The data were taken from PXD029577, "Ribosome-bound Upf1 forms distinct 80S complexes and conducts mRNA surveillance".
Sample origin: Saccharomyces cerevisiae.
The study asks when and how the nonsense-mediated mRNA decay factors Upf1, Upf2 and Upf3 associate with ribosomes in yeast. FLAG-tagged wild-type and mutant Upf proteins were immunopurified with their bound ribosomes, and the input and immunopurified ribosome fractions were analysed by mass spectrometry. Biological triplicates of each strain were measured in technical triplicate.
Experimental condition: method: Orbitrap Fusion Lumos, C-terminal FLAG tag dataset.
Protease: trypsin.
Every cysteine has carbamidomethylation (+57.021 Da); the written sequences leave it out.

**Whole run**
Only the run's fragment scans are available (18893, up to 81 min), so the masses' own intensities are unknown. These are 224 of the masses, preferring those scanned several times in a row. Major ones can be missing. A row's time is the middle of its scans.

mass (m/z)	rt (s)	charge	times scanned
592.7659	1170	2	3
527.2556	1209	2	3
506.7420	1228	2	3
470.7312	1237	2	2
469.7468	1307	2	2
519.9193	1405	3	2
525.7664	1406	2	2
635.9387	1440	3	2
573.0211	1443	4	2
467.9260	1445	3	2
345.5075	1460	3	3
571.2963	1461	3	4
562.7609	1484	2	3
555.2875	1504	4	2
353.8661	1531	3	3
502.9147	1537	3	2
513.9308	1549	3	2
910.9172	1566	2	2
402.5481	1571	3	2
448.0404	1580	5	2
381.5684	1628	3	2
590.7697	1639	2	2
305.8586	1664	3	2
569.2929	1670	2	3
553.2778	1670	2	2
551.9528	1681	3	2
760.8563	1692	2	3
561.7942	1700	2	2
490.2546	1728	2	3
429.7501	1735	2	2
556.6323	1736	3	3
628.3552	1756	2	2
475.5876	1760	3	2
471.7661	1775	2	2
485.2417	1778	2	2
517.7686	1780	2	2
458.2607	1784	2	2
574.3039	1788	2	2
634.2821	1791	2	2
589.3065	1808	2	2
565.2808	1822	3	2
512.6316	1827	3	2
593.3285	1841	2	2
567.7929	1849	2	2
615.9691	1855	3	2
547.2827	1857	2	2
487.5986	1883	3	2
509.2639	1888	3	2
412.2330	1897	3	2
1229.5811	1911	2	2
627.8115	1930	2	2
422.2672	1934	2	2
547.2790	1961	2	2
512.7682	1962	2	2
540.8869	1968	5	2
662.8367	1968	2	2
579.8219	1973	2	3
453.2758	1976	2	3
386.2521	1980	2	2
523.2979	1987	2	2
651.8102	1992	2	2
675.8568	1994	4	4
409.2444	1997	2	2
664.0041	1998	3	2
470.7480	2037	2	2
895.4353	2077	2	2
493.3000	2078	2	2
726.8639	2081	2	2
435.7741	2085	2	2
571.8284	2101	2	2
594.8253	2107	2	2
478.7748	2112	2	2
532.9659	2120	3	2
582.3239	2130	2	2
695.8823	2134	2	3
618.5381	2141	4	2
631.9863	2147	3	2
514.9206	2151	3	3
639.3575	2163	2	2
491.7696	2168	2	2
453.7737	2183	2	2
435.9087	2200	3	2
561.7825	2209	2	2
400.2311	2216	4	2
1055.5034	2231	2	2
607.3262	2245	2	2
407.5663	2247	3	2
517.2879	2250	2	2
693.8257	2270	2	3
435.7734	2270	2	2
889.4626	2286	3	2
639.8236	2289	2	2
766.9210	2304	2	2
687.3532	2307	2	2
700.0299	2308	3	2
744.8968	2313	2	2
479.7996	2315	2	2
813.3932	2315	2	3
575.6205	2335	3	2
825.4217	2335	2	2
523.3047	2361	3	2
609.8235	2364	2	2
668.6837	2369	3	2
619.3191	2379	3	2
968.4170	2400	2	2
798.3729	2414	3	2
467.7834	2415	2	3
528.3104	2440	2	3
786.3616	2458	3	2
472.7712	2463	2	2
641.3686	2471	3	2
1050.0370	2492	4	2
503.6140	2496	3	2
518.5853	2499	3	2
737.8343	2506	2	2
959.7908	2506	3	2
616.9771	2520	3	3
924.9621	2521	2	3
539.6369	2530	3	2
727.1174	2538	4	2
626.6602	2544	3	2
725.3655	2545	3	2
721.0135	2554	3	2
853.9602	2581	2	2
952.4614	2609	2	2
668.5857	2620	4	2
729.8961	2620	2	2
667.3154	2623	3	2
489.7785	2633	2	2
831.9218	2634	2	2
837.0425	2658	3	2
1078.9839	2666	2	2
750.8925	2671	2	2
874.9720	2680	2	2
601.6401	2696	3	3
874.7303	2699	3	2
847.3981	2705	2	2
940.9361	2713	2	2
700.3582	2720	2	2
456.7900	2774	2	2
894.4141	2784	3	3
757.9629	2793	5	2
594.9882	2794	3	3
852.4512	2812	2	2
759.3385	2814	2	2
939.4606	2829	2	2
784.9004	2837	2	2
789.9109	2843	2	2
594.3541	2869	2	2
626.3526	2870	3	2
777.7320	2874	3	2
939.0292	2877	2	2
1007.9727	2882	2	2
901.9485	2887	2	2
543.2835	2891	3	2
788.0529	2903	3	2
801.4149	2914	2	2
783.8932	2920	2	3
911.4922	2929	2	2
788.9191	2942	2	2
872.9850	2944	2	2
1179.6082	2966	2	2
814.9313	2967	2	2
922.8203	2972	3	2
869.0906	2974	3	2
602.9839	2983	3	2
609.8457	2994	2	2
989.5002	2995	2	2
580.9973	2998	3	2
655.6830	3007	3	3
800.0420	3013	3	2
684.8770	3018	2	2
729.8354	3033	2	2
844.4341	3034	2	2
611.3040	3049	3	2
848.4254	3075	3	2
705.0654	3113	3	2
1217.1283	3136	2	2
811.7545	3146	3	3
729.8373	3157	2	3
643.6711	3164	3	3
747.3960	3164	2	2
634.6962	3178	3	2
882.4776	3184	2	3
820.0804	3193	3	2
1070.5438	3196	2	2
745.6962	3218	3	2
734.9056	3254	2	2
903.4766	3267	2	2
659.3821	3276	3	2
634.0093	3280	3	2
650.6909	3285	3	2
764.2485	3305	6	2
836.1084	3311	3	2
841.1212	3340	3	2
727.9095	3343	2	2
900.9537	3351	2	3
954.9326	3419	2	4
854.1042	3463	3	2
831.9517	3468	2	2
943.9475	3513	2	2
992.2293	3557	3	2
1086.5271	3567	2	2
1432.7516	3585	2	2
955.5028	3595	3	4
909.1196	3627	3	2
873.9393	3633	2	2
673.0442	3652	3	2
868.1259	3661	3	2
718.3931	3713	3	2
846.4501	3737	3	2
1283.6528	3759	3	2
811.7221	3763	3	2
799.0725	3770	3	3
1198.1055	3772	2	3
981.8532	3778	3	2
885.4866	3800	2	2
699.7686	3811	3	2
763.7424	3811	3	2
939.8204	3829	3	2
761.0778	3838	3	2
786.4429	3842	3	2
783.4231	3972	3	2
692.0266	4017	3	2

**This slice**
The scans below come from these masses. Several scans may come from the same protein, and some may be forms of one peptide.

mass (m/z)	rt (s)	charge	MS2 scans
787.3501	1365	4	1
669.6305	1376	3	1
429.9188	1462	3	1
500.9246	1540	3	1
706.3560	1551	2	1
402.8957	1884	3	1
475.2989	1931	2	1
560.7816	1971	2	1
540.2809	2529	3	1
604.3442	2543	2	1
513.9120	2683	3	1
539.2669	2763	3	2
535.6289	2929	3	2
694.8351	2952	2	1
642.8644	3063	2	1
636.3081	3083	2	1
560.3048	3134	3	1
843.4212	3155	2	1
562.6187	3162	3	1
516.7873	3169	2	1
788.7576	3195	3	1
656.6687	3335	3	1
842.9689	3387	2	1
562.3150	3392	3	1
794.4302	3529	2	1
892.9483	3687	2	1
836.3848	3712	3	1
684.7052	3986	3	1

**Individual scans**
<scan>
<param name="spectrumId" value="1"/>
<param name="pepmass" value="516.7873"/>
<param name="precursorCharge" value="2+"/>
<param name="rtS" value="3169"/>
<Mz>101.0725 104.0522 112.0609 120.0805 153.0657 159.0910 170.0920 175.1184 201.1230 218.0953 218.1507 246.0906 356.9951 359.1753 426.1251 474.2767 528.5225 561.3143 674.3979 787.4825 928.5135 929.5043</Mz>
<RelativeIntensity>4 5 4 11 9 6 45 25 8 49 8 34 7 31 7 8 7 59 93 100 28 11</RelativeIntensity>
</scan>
Peptide call: NMLLSWLR [very strong]
From: Midasin (MDN1, Q12019)
What each peak is: 104.0522 (imm. M); 159.0910 (imm. W); 175.1184 (y1); 201.1230 (internal LS); 218.0953 (a2); 246.0906 (b2); 359.1753 (b3); 561.3143 (y4); 674.3979 (y5); 787.4825 (y6)

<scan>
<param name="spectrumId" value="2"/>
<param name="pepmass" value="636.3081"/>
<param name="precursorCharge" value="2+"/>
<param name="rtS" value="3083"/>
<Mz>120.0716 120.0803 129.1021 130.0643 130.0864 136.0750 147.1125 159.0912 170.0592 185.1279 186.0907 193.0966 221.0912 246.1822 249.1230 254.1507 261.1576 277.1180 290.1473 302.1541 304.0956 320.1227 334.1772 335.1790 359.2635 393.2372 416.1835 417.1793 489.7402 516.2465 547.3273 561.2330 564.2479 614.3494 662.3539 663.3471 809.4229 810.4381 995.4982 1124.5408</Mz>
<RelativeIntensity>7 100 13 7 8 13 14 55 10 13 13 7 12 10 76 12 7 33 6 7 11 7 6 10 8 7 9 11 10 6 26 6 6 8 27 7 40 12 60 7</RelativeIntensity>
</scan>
Peptide call: FEWFDGMLVK [very strong]
From: Midasin (MDN1, Q12019)
What each peak is: 120.0803 (imm. F); 129.1021 (y1-H2O); 130.0864 (y1-NH3); 147.1125 (y1); 159.0912 (imm. W); 246.1822 (y2); 249.1230 (a2); 277.1180 (b2); 302.1541 (internal GML); 304.0956 (internal DGM); 320.1227 (internal FDG); 359.2635 (y3); 417.1793 (internal DGML); 489.7402 (y8-NH3 2+); 547.3273 (y5); 662.3539 (y6); 809.4229 (y7); 995.4982 (y8); 1124.5408 (y9)

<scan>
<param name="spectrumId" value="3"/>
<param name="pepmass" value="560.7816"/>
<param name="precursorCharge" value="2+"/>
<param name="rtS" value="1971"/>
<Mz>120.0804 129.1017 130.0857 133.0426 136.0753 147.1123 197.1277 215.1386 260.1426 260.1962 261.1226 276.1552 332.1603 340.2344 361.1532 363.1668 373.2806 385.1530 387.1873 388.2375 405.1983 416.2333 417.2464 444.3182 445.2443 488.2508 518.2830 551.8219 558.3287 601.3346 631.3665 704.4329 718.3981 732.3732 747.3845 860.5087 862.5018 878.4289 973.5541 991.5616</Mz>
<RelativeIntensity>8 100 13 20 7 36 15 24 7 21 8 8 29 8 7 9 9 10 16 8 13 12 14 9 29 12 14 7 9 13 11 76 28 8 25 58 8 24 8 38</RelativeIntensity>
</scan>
Peptide call: ELCSLIEEK [very strong]
From: Midasin (MDN1, Q12019)
What each peak is: 129.1017 (y1-H2O); 130.0857 (y1-NH3); 133.0426 (imm. C(cam)); 147.1123 (y1); 215.1386 (a2); 276.1552 (y2); 361.1532 (internal LCS); 385.1530 (b3-H2O); 387.1873 (y3-H2O); 405.1983 (y3); 518.2830 (y4); 631.3665 (y5); 718.3981 (y6); 878.4289 (y7)

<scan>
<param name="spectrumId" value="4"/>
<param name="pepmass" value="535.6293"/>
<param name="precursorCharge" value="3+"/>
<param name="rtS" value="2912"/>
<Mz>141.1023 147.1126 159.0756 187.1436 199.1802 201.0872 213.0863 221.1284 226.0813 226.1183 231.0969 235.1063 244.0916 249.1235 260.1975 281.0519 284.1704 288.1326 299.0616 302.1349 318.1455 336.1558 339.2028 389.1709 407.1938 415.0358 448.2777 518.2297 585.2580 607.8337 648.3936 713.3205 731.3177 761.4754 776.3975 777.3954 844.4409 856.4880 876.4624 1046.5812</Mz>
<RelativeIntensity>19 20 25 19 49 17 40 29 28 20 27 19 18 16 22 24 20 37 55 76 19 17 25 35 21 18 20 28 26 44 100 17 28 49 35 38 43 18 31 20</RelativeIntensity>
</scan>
Peptide call: QSISDAELLLSSTIK [strong]
From: Midasin (MDN1, Q12019)
What each peak is: 147.1126 (y1); 260.1975 (y2); 448.2777 (y4); 585.2580 (b6-NH3); 648.3936 (y6); 731.3177 (b7); 761.4754 (y7)

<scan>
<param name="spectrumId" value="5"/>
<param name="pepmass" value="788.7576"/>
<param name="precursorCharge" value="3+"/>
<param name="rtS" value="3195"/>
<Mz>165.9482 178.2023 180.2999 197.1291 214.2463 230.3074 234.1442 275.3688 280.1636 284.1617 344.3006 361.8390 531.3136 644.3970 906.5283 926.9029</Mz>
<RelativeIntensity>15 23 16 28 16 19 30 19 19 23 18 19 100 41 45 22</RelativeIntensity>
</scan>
Peptide call: QLTEETVSLTLNEYVLPTVSK [weak]
From: Midasin (MDN1, Q12019), if the peptide is right
What each peak is: 234.1442 (y2); 531.3136 (y5); 644.3970 (y6); 906.5283 (y8)

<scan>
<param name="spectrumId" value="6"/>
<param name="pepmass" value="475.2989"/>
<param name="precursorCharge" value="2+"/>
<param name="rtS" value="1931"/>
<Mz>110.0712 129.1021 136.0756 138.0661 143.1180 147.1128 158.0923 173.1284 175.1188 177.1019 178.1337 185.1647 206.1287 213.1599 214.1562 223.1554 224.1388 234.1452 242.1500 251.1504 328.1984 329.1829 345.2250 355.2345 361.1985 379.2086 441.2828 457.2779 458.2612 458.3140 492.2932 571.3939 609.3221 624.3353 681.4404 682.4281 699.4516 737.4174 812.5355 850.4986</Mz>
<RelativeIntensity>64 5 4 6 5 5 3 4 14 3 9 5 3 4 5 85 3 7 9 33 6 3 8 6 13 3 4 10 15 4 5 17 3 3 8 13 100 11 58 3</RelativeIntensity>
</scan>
Peptide call: HIQLIGLR [very strong]
From: Midasin (MDN1, Q12019)
What each peak is: 110.0712 (imm. H); 158.0923 (y1-NH3); 175.1188 (y1); 214.1562 (internal IQ-CO); 223.1554 (a2); 242.1500 (internal IQ); 251.1504 (b2); 328.1984 (y3-NH3); 345.2250 (y3); 355.2345 (internal IQL); 361.1985 (b3-H2O); 379.2086 (b3); 441.2828 (y4-NH3); 492.2932 (b4); 571.3939 (y5); 682.4281 (y6-NH3); 699.4516 (y6); 812.5355 (y7)

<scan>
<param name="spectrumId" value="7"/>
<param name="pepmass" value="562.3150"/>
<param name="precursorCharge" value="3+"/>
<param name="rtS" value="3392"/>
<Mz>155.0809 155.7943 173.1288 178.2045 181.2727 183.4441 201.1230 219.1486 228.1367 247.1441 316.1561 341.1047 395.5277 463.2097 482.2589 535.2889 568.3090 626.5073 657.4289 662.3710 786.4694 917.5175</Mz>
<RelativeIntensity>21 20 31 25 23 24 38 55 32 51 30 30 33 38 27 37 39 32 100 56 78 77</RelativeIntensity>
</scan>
Peptide call: LSPNATAIMEGLNLLK [strong]
From: Midasin (MDN1, Q12019)
What each peak is: 173.1288 (a2); 201.1230 (b2); 568.3090 (internal PNATAI); 657.4289 (y6); 786.4694 (y7); 917.5175 (y8)

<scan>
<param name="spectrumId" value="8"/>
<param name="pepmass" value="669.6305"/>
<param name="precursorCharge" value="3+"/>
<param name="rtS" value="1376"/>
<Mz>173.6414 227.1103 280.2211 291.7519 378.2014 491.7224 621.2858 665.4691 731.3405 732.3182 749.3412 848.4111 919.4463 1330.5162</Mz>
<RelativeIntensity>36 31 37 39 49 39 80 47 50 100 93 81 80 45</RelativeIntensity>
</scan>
Peptide call: ADTEDIDQEAAVQQDSGSK [strong]
From: Midasin (MDN1, Q12019)
What each peak is: 378.2014 (y4); 621.2858 (y6); 731.3405 (y7-H2O); 732.3182 (y7-NH3); 749.3412 (y7); 848.4111 (y8); 919.4463 (y9)

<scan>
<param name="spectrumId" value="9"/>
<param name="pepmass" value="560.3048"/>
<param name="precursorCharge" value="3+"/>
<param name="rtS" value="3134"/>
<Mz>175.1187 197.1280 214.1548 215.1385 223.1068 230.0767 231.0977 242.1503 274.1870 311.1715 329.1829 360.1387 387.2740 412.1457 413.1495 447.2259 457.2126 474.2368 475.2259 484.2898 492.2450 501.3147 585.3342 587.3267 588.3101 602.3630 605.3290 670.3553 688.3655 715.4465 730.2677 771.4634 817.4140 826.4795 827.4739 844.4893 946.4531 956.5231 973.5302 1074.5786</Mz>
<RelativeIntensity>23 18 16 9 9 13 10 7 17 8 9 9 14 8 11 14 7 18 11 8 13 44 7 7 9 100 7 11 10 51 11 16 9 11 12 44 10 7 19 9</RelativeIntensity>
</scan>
Peptide call: QISYITEELTNIVR [very strong]
From: Midasin (MDN1, Q12019)
What each peak is: 175.1187 (y1); 197.1280 (internal IT-H2O); 214.1548 (a2); 215.1385 (internal IT); 231.0977 (internal TE); 242.1503 (b2); 274.1870 (y2); 311.1715 (b3-H2O); 329.1829 (b3); 360.1387 (internal TEE); 387.2740 (y3); 474.2368 (b4-H2O); 484.2898 (y4-NH3); 492.2450 (b4); 501.3147 (y4); 585.3342 (y5-NH3); 602.3630 (y5); 605.3290 (b5); 688.3655 (b6-H2O); 715.4465 (y6); 817.4140 (b7-H2O); 826.4795 (y7-H2O); 844.4893 (y7); 946.4531 (b8-H2O); 973.5302 (y8); 1074.5786 (y9)

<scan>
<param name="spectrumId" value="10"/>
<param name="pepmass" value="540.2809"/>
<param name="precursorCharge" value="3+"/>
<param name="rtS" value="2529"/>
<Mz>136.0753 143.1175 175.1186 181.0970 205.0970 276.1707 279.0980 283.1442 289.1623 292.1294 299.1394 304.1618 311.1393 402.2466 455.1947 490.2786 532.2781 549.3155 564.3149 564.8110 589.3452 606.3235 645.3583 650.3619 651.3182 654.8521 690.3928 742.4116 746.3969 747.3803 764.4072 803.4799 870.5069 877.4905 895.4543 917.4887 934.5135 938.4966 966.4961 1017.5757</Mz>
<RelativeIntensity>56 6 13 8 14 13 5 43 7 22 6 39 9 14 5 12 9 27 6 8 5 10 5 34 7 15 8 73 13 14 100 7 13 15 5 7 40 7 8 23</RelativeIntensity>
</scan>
Peptide call: FYYQFKPLIDER [very strong]
From: Midasin (MDN1, Q12019)
What each peak is: 136.0753 (imm. Y); 175.1186 (y1); 276.1707 (internal FK); 283.1442 (a2); 292.1294 (internal YQ); 304.1618 (y2); 311.1393 (b2); 455.1947 (internal YYQ); 532.2781 (y4); 564.3149 (y9-H2O 2+); 564.8110 (y9-NH3 2+); 645.3583 (y5); 654.8521 (y10 2+); 742.4116 (y6); 870.5069 (y7); 1017.5757 (y8)

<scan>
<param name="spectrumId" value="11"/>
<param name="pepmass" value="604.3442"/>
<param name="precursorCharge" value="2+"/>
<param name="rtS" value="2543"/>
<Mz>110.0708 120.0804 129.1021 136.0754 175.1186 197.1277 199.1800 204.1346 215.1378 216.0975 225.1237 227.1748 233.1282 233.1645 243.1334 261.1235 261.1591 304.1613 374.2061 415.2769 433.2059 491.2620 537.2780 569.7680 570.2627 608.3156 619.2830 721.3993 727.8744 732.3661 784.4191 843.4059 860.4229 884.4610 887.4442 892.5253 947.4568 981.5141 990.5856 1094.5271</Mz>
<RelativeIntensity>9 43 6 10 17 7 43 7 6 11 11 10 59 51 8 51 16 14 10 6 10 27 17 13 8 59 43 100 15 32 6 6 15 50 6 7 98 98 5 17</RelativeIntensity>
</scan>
Peptide call: IIPYIASQFR [very strong]
From: Midasin (MDN1, Q12019)
What each peak is: 120.0804 (imm. F); 136.0754 (imm. Y); 175.1186 (y1); 199.1800 (a2); 216.0975 (internal SQ); 227.1748 (b2); 233.1282 (internal PY-CO); 261.1235 (internal PY); 374.2061 (internal IPY); 491.2620 (y8 2+); 537.2780 (y4); 608.3156 (y5); 721.3993 (y6); 884.4610 (y7); 981.5141 (y8)

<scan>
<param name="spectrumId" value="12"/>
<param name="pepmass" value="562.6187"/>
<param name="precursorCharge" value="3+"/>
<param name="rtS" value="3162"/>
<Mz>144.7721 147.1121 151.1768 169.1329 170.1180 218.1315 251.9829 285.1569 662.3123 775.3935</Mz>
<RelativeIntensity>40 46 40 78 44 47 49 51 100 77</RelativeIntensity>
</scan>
Peptide call: IEQIYTYLAEWEK [strong]
From: Midasin (MDN1, Q12019)
What each peak is: 147.1121 (y1); 662.3123 (y5); 775.3935 (y6)

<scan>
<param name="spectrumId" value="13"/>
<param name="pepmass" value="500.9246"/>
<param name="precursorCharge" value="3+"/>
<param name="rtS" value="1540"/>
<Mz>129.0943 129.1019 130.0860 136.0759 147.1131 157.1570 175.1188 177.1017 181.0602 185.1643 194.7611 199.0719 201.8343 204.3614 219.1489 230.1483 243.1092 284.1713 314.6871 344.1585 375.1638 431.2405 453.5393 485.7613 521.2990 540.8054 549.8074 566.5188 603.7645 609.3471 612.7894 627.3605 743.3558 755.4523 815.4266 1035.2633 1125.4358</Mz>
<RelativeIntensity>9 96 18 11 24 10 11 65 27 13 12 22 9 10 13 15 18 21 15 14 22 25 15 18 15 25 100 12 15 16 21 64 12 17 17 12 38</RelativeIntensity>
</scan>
Peptide call: [-17.0265]-QSGFGGQTKPVFHK [very strong]
From: Large ribosomal subunit protein eL42A (RPL42A, P0CX27)
What each peak is: 129.1019 (y1-H2O); 130.0860 (y1-NH3); 147.1131 (y1); 181.0602 (b2-H2O); 199.0719 (b2); 230.1483 (internal TK); 243.1092 (internal GGQ); 284.1713 (y2); 344.1585 (internal GGQT); 431.2405 (y3); 521.2990 (y9 2+); 540.8054 (y10-H2O 2+); 549.8074 (y10 2+); 627.3605 (y5); 755.4523 (y6)

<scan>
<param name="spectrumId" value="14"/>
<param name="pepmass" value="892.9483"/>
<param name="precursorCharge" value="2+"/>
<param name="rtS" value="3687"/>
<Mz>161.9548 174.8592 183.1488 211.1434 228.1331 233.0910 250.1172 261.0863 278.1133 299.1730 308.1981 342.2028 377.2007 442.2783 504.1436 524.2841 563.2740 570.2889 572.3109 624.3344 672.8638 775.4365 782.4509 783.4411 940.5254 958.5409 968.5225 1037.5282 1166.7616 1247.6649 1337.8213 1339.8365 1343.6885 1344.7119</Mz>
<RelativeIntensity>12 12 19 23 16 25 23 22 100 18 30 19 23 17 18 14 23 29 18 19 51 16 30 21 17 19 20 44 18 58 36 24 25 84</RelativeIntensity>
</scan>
Peptide call: YNYPPIFDVLWTEK [very strong]
From: Midasin (MDN1, Q12019)
What each peak is: 183.1488 (internal PI-CO); 211.1434 (internal PI); 250.1172 (a2); 261.0863 (b2-NH3); 278.1133 (b2); 308.1981 (internal PPI); 377.2007 (y3); 563.2740 (y4); 570.2889 (internal PPIFD); 572.3109 (internal PIFDV); 624.3344 (y10 2+); 672.8638 (y11 2+); 775.4365 (y6); 1037.5282 (y8); 1247.6649 (y10); 1344.7119 (y11)

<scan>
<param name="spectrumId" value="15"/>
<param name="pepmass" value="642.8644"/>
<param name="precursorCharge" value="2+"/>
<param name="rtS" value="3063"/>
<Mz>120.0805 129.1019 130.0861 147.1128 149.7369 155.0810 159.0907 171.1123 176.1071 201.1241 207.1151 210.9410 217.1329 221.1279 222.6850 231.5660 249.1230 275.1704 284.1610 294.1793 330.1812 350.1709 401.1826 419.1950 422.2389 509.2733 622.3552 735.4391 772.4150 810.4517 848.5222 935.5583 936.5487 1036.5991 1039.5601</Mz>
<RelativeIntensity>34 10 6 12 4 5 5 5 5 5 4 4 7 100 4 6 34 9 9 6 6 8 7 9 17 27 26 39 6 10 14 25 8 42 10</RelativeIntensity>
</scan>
Peptide call: TFTSIILSFQK [very strong]
From: Midasin (MDN1, Q12019)
What each peak is: 120.0805 (imm. F); 129.1019 (y1-H2O); 130.0861 (y1-NH3); 147.1128 (y1); 201.1241 (internal SI); 221.1279 (a2); 249.1230 (b2); 275.1704 (y2); 350.1709 (b3); 419.1950 (b4-H2O); 422.2389 (y3); 509.2733 (y4); 622.3552 (y5); 735.4391 (y6); 848.5222 (y7); 935.5583 (y8); 1036.5991 (y9)

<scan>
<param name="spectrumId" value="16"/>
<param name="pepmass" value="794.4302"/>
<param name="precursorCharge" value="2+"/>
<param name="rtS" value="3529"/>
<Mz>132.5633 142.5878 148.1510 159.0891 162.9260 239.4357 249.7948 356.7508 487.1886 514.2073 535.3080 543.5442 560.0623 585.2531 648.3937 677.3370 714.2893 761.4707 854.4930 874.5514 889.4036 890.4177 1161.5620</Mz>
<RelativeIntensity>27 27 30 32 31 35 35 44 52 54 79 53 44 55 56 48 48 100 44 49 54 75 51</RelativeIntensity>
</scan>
Against scan 4, the neutral mass is about 17.02 Da lighter. Recurring here: that scan's y6 and y7. Shifted by that mass: scan 4's b7 to 714.2893.
Peptide call: [-17.0265]-QSISDAELLLSSTIK [strong]
From: Midasin (MDN1, Q12019)
What each peak is: 514.2073 (b5); 535.3080 (y5); 585.2531 (b6); 648.3937 (y6); 714.2893 (b7); 761.4707 (y7); 874.5514 (y8)

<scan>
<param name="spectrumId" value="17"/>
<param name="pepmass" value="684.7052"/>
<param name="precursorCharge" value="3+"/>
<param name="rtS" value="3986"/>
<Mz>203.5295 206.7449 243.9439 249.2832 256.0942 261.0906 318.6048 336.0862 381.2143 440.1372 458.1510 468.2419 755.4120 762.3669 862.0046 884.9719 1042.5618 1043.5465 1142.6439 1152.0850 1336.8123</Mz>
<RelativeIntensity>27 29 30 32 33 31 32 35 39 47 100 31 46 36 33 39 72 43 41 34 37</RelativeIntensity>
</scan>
Peptide call: ETAPNATLLVSSLNLFFSK [weak]
From: Midasin (MDN1, Q12019), if the peptide is right
What each peak is: 381.2143 (y3); 755.4120 (y6); 1042.5618 (y9)

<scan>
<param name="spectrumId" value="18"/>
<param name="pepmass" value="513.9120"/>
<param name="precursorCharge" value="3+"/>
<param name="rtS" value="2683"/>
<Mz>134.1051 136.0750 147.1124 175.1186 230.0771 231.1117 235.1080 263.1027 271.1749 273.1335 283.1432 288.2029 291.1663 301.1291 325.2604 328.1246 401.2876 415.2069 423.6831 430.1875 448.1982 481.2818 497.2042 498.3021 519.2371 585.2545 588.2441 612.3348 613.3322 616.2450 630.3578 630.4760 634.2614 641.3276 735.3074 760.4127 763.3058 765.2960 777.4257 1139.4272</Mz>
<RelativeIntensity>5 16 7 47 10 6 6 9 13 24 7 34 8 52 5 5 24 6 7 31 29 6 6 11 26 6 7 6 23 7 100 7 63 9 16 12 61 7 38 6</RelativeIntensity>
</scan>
Peptide call: HYFADEFDNLIR [very strong]
From: Midasin (MDN1, Q12019)
What each peak is: 136.0750 (imm. Y); 175.1186 (y1); 230.0771 (internal DN); 235.1080 (internal FD-CO); 263.1027 (internal FD); 271.1749 (y2-NH3); 273.1335 (a2); 288.2029 (y2); 301.1291 (b2); 401.2876 (y3); 430.1875 (b3-H2O); 448.1982 (b3); 497.2042 (internal YFAD); 498.3021 (y4-NH3); 519.2371 (b4); 613.3322 (y5-NH3); 630.3578 (y5); 634.2614 (b5); 735.3074 (a6); 763.3058 (b6); 777.4257 (y6)

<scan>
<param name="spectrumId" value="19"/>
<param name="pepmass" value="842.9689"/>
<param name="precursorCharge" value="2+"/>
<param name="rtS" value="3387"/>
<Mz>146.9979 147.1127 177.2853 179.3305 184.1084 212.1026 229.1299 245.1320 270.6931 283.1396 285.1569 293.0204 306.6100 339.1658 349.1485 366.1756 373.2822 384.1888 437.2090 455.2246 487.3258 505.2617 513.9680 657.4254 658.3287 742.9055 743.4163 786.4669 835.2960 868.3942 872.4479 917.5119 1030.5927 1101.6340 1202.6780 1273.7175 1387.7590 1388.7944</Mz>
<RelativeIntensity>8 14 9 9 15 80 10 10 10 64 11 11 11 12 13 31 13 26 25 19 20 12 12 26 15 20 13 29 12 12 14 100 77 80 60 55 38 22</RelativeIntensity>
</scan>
Same neutral mass as scan 7, in a different charge state and at about the same time. The peaks in common include scan 7's y6, y7 and y8.
Peptide call: LSPNATAIMEGLNLLK [very strong]
From: Midasin (MDN1, Q12019)
What each peak is: 147.1127 (y1); 184.1084 (internal PN-CO); 212.1026 (internal PN); 245.1320 (internal IM); 283.1396 (internal PNA); 285.1569 (internal GLN); 373.2822 (y3); 384.1888 (internal PNAT); 455.2246 (internal PNATA); 487.3258 (y4); 657.4254 (y6); 742.9055 (y14 2+); 786.4669 (y7); 917.5119 (y8); 1030.5927 (y9); 1101.6340 (y10); 1202.6780 (y11); 1273.7175 (y12); 1387.7590 (y13)

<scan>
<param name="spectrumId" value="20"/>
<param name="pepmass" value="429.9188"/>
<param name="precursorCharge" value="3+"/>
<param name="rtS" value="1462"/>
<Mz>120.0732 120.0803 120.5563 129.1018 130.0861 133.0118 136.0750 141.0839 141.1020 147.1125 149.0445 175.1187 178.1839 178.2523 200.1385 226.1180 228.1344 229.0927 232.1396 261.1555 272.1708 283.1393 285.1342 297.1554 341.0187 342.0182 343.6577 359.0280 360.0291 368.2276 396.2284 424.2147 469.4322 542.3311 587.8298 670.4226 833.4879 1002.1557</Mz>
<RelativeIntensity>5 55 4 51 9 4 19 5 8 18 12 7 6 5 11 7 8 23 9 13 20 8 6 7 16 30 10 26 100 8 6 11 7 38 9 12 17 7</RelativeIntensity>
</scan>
Peptide call: INNLYKPANLK [very strong]
From: Midasin (MDN1, Q12019)
What each peak is: 129.1018 (y1-H2O); 130.0861 (y1-NH3); 136.0750 (imm. Y); 147.1125 (y1); 200.1385 (a2); 228.1344 (b2); 283.1393 (internal PAN); 542.3311 (y5); 587.8298 (y10 2+); 670.4226 (y6); 833.4879 (y7)

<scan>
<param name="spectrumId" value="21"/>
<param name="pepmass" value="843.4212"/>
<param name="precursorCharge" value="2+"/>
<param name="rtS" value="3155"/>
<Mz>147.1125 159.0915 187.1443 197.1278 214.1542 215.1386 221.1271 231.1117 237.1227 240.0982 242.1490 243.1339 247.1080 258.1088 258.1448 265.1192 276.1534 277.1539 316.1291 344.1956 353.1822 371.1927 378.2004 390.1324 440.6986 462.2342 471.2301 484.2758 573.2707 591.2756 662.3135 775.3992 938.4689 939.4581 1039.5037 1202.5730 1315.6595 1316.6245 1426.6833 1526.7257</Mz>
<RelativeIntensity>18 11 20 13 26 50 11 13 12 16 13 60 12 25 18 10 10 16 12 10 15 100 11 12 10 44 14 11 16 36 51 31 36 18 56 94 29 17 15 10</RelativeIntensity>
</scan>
The same neutral mass as scan 12, in a different charge state and at about the same time. Shared peaks include scan 12's y1, y5 and y6.
Peptide call: IEQIYTYLAEWEK [very strong]
From: Midasin (MDN1, Q12019)
What each peak is: 147.1125 (y1); 159.0915 (imm. W); 214.1542 (internal QI-CO); 215.1386 (a2); 237.1227 (internal YT-CO); 240.0982 (internal EQ-H2O); 242.1490 (internal QI); 243.1339 (b2); 247.1080 (internal YT-H2O); 258.1088 (internal EQ); 258.1448 (y2-H2O); 265.1192 (internal YT); 276.1534 (y2); 277.1539 (internal IY); 316.1291 (internal EW); 353.1822 (b3-H2O); 371.1927 (b3); 378.2004 (internal IYT); 462.2342 (y3); 484.2758 (b4); 573.2707 (y4-H2O); 591.2756 (y4); 662.3135 (y5); 775.3992 (y6); 938.4689 (y7); 1039.5037 (y8); 1202.5730 (y9); 1315.6595 (y10); 1426.6833 (y11-NH3)

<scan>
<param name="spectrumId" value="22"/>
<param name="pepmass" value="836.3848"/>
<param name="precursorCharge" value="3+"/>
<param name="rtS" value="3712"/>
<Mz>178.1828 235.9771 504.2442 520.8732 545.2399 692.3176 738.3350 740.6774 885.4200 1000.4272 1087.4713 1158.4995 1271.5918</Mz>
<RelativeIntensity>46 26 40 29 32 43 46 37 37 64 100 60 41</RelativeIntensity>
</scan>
Peptide call: ISSQEFPNFADLASDFYAEAER [strong]
From: Midasin (MDN1, Q12019)
What each peak is: 504.2442 (y4); 692.3176 (b6); 738.3350 (y6); 885.4200 (y7); 1000.4272 (y8); 1087.4713 (y9); 1158.4995 (y10); 1271.5918 (y11)

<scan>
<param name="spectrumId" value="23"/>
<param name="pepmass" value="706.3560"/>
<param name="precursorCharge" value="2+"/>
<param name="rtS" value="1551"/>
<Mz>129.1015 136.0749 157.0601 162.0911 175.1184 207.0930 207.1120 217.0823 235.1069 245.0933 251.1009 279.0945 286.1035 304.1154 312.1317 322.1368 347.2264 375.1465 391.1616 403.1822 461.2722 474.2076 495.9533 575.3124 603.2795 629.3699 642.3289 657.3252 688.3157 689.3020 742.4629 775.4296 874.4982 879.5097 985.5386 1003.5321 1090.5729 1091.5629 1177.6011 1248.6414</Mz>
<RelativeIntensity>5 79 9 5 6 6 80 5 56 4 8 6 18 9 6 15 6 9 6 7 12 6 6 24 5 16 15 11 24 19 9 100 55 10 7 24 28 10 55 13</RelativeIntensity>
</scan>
Peptide call: YASSEVSLNNTVK [very strong]
From: Midasin (MDN1, Q12019)
What each peak is: 129.1015 (y1-H2O); 136.0749 (imm. Y); 207.1120 (a2); 217.0823 (internal SE); 235.1069 (b2); 286.1035 (internal SSE-H2O); 304.1154 (internal SSE); 322.1368 (b3); 347.2264 (y3); 375.1465 (internal ASSE); 391.1616 (b4-H2O); 403.1822 (internal SSEV); 461.2722 (y4); 575.3124 (y5); 775.4296 (y7); 874.4982 (y8); 985.5386 (y9-H2O); 1003.5321 (y9); 1090.5729 (y10); 1177.6011 (y11); 1248.6414 (y12)

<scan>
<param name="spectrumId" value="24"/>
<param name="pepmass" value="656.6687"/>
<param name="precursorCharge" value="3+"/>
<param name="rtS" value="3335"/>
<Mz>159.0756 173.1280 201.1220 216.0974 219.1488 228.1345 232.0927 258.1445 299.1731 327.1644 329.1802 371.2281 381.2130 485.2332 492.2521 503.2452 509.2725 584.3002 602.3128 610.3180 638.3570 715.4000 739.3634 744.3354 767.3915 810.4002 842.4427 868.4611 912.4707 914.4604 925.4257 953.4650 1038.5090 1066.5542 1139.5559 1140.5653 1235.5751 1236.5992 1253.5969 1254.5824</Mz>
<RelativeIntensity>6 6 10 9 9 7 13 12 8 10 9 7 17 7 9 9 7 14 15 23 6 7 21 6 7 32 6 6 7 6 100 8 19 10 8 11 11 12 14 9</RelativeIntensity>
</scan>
Peptide call: SGSLSAVINTLDAETQSFK [very strong]
From: Midasin (MDN1, Q12019)
What each peak is: 159.0756 (internal SA); 173.1280 (internal SL-CO); 201.1220 (internal SL); 216.0974 (internal NT); 228.1345 (internal IN); 232.0927 (b3); 258.1445 (internal GSL); 327.1644 (b4-H2O); 329.1802 (internal INT); 371.2281 (internal LSAV); 381.2130 (y3); 485.2332 (b6-H2O); 503.2452 (b6); 509.2725 (y4); 584.3002 (b7-H2O); 602.3128 (b7); 610.3180 (y5); 715.4000 (b8); 739.3634 (y6); 810.4002 (y7); 912.4707 (y17 2+); 925.4257 (y8); 1038.5090 (y9); 1139.5559 (y10); 1140.5653 (y10 iso1); 1253.5969 (y11)

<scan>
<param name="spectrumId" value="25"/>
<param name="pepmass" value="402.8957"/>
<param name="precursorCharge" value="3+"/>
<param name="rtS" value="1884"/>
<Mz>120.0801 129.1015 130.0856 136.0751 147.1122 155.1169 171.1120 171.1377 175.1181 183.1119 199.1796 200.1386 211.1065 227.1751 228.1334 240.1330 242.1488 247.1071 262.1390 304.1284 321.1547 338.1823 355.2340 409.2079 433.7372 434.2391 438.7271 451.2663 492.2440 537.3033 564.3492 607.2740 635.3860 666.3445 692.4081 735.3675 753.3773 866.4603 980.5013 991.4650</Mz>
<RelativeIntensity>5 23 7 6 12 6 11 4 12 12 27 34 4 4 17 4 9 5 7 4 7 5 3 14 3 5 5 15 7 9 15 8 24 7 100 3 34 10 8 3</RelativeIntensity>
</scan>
Peptide call: LINLSEKFDK [very strong]
From: Midasin (MDN1, Q12019)
What each peak is: 120.0801 (imm. F); 129.1015 (y1-H2O); 130.0856 (y1-NH3); 147.1122 (y1); 199.1796 (a2); 227.1751 (b2); 262.1390 (y2); 409.2079 (y3); 433.7372 (y7 2+); 492.2440 (internal SEKF); 537.3033 (y4); 666.3445 (y5); 735.3675 (y6-H2O); 753.3773 (y6); 866.4603 (y7); 980.5013 (y8)

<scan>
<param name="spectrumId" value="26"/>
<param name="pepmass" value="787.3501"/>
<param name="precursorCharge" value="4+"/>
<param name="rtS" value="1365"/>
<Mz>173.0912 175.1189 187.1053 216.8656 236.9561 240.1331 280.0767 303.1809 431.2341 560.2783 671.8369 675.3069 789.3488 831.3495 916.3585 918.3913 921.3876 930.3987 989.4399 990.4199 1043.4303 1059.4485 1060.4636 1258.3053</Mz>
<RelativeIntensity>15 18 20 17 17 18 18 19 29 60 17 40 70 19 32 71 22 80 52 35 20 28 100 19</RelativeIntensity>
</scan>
Peptide call: EKDTDQNLDGKNQEEDVQAAENDEQQR [strong]
From: Midasin (MDN1, Q12019)
What each peak is: 175.1189 (y1); 240.1331 (b2-H2O); 303.1809 (y2); 431.2341 (y3); 560.2783 (y4); 675.3069 (y5); 789.3488 (y6); 831.3495 (b7); 918.3913 (y7); 921.3876 (b16-H2O 2+); 930.3987 (b16 2+); 989.4399 (y8); 1043.4303 (y9-NH3); 1059.4485 (b9); 1060.4636 (y9)

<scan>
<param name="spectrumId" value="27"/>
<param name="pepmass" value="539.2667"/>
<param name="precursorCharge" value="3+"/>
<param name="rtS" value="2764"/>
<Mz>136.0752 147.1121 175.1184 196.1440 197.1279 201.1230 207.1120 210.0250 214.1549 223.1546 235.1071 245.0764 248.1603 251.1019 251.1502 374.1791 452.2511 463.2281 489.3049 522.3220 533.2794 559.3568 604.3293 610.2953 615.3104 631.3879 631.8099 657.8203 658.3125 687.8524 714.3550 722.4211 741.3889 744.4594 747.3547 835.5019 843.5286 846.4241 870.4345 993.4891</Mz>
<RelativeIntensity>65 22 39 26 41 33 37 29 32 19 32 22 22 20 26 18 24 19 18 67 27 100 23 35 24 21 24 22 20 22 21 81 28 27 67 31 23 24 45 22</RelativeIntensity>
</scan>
Peptide call: STLSSFFVHFNSSR [very strong]
From: Midasin (MDN1, Q12019)
What each peak is: 175.1184 (y1); 374.1791 (y6 2+); 463.2281 (y4); 610.2953 (y5); 657.8203 (y11 2+); 714.3550 (y12 2+); 747.3547 (y6); 846.4241 (y7); 993.4891 (y8)

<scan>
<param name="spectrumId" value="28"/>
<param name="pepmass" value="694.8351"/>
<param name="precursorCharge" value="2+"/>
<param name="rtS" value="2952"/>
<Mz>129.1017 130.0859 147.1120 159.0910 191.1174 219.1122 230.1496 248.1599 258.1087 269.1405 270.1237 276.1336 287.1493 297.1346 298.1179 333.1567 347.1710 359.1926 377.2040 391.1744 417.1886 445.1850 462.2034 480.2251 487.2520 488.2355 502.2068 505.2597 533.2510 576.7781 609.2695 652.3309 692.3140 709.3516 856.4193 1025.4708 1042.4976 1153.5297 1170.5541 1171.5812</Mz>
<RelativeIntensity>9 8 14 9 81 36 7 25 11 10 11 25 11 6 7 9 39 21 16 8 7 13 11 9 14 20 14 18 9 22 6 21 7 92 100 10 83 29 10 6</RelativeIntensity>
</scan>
Peptide call: AFQWFGFQETK [very strong]
From: Midasin (MDN1, Q12019)
What each peak is: 129.1017 (y1-H2O); 130.0859 (y1-NH3); 147.1120 (y1); 159.0910 (imm. W); 191.1174 (a2); 219.1122 (b2); 230.1496 (y2-H2O); 248.1599 (y2); 258.1087 (internal QE); 276.1336 (internal FQ); 333.1567 (internal GFQ); 347.1710 (b3); 359.1926 (y3-H2O); 377.2040 (y3); 391.1744 (internal WFG); 480.2251 (internal FGFQ); 487.2520 (y4-H2O); 488.2355 (y4-NH3); 505.2597 (y4); 533.2510 (b4); 576.7781 (y9-H2O 2+); 652.3309 (y5); 709.3516 (y6); 856.4193 (y7); 1025.4708 (y8-NH3); 1042.4976 (y8); 1153.5297 (y9-NH3); 1170.5541 (y9)

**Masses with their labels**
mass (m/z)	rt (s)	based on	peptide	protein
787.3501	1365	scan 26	EKDTDQNLDGKNQEEDVQAAENDEQQR	MDN1
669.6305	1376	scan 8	ADTEDIDQEAAVQQDSGSK	MDN1
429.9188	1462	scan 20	INNLYKPANLK	MDN1
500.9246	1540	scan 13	[-17.0265]-QSGFGGQTKPVFHK	RPL42A
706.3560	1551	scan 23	YASSEVSLNNTVK	MDN1
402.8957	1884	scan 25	LINLSEKFDK	MDN1
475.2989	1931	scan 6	HIQLIGLR	MDN1
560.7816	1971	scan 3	ELCSLIEEK	MDN1
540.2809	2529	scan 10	FYYQFKPLIDER	MDN1
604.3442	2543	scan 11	IIPYIASQFR	MDN1
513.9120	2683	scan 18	HYFADEFDNLIR	MDN1
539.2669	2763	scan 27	STLSSFFVHFNSSR	MDN1
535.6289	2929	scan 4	QSISDAELLLSSTIK	MDN1
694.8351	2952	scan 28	AFQWFGFQETK	MDN1
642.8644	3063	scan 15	TFTSIILSFQK	MDN1
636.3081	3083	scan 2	FEWFDGMLVK	MDN1
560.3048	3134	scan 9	QISYITEELTNIVR	MDN1
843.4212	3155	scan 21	IEQIYTYLAEWEK	MDN1
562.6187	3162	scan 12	IEQIYTYLAEWEK	MDN1
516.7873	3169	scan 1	NMLLSWLR	MDN1
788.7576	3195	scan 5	QLTEETVSLTLNEYVLPTVSK (uncertain)	MDN1, if the peptide is right
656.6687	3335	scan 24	SGSLSAVINTLDAETQSFK	MDN1
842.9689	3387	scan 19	LSPNATAIMEGLNLLK	MDN1
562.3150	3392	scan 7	LSPNATAIMEGLNLLK	MDN1
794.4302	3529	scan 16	[-17.0265]-QSISDAELLLSSTIK	MDN1
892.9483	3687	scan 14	YNYPPIFDVLWTEK	MDN1
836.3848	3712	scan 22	ISSQEFPNFADLASDFYAEAER	MDN1
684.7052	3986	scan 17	ETAPNATLLVSSLNLFFSK (uncertain)	MDN1, if the peptide is right

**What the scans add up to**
- Scans 1, 2, 3, 4, 6, 7, 8, 9, 10, 11, 12, 14, 15, 16, 18, 19, 20, 21, 22, 23, 24, 25, 26, 27 and 28: 22 peptides of Midasin (MDN1, Q12019). These scans cover residues 2101-2114, 2123-2138, 2192-2201, 2411-2421, 2637-2646, 2708-2719, 2752-2765, 2802-2816, 2831-2838, 2856-2864, 3254-3272, 3344-3369, 3460-3467, 3481-3492, 3615-3636, 3838-3851, 3922-3932, 4170-4196, 4386-4404, 4678-4687 and 4770-4780 of its 4910 residues. Scans 5 and 17 may belong here too.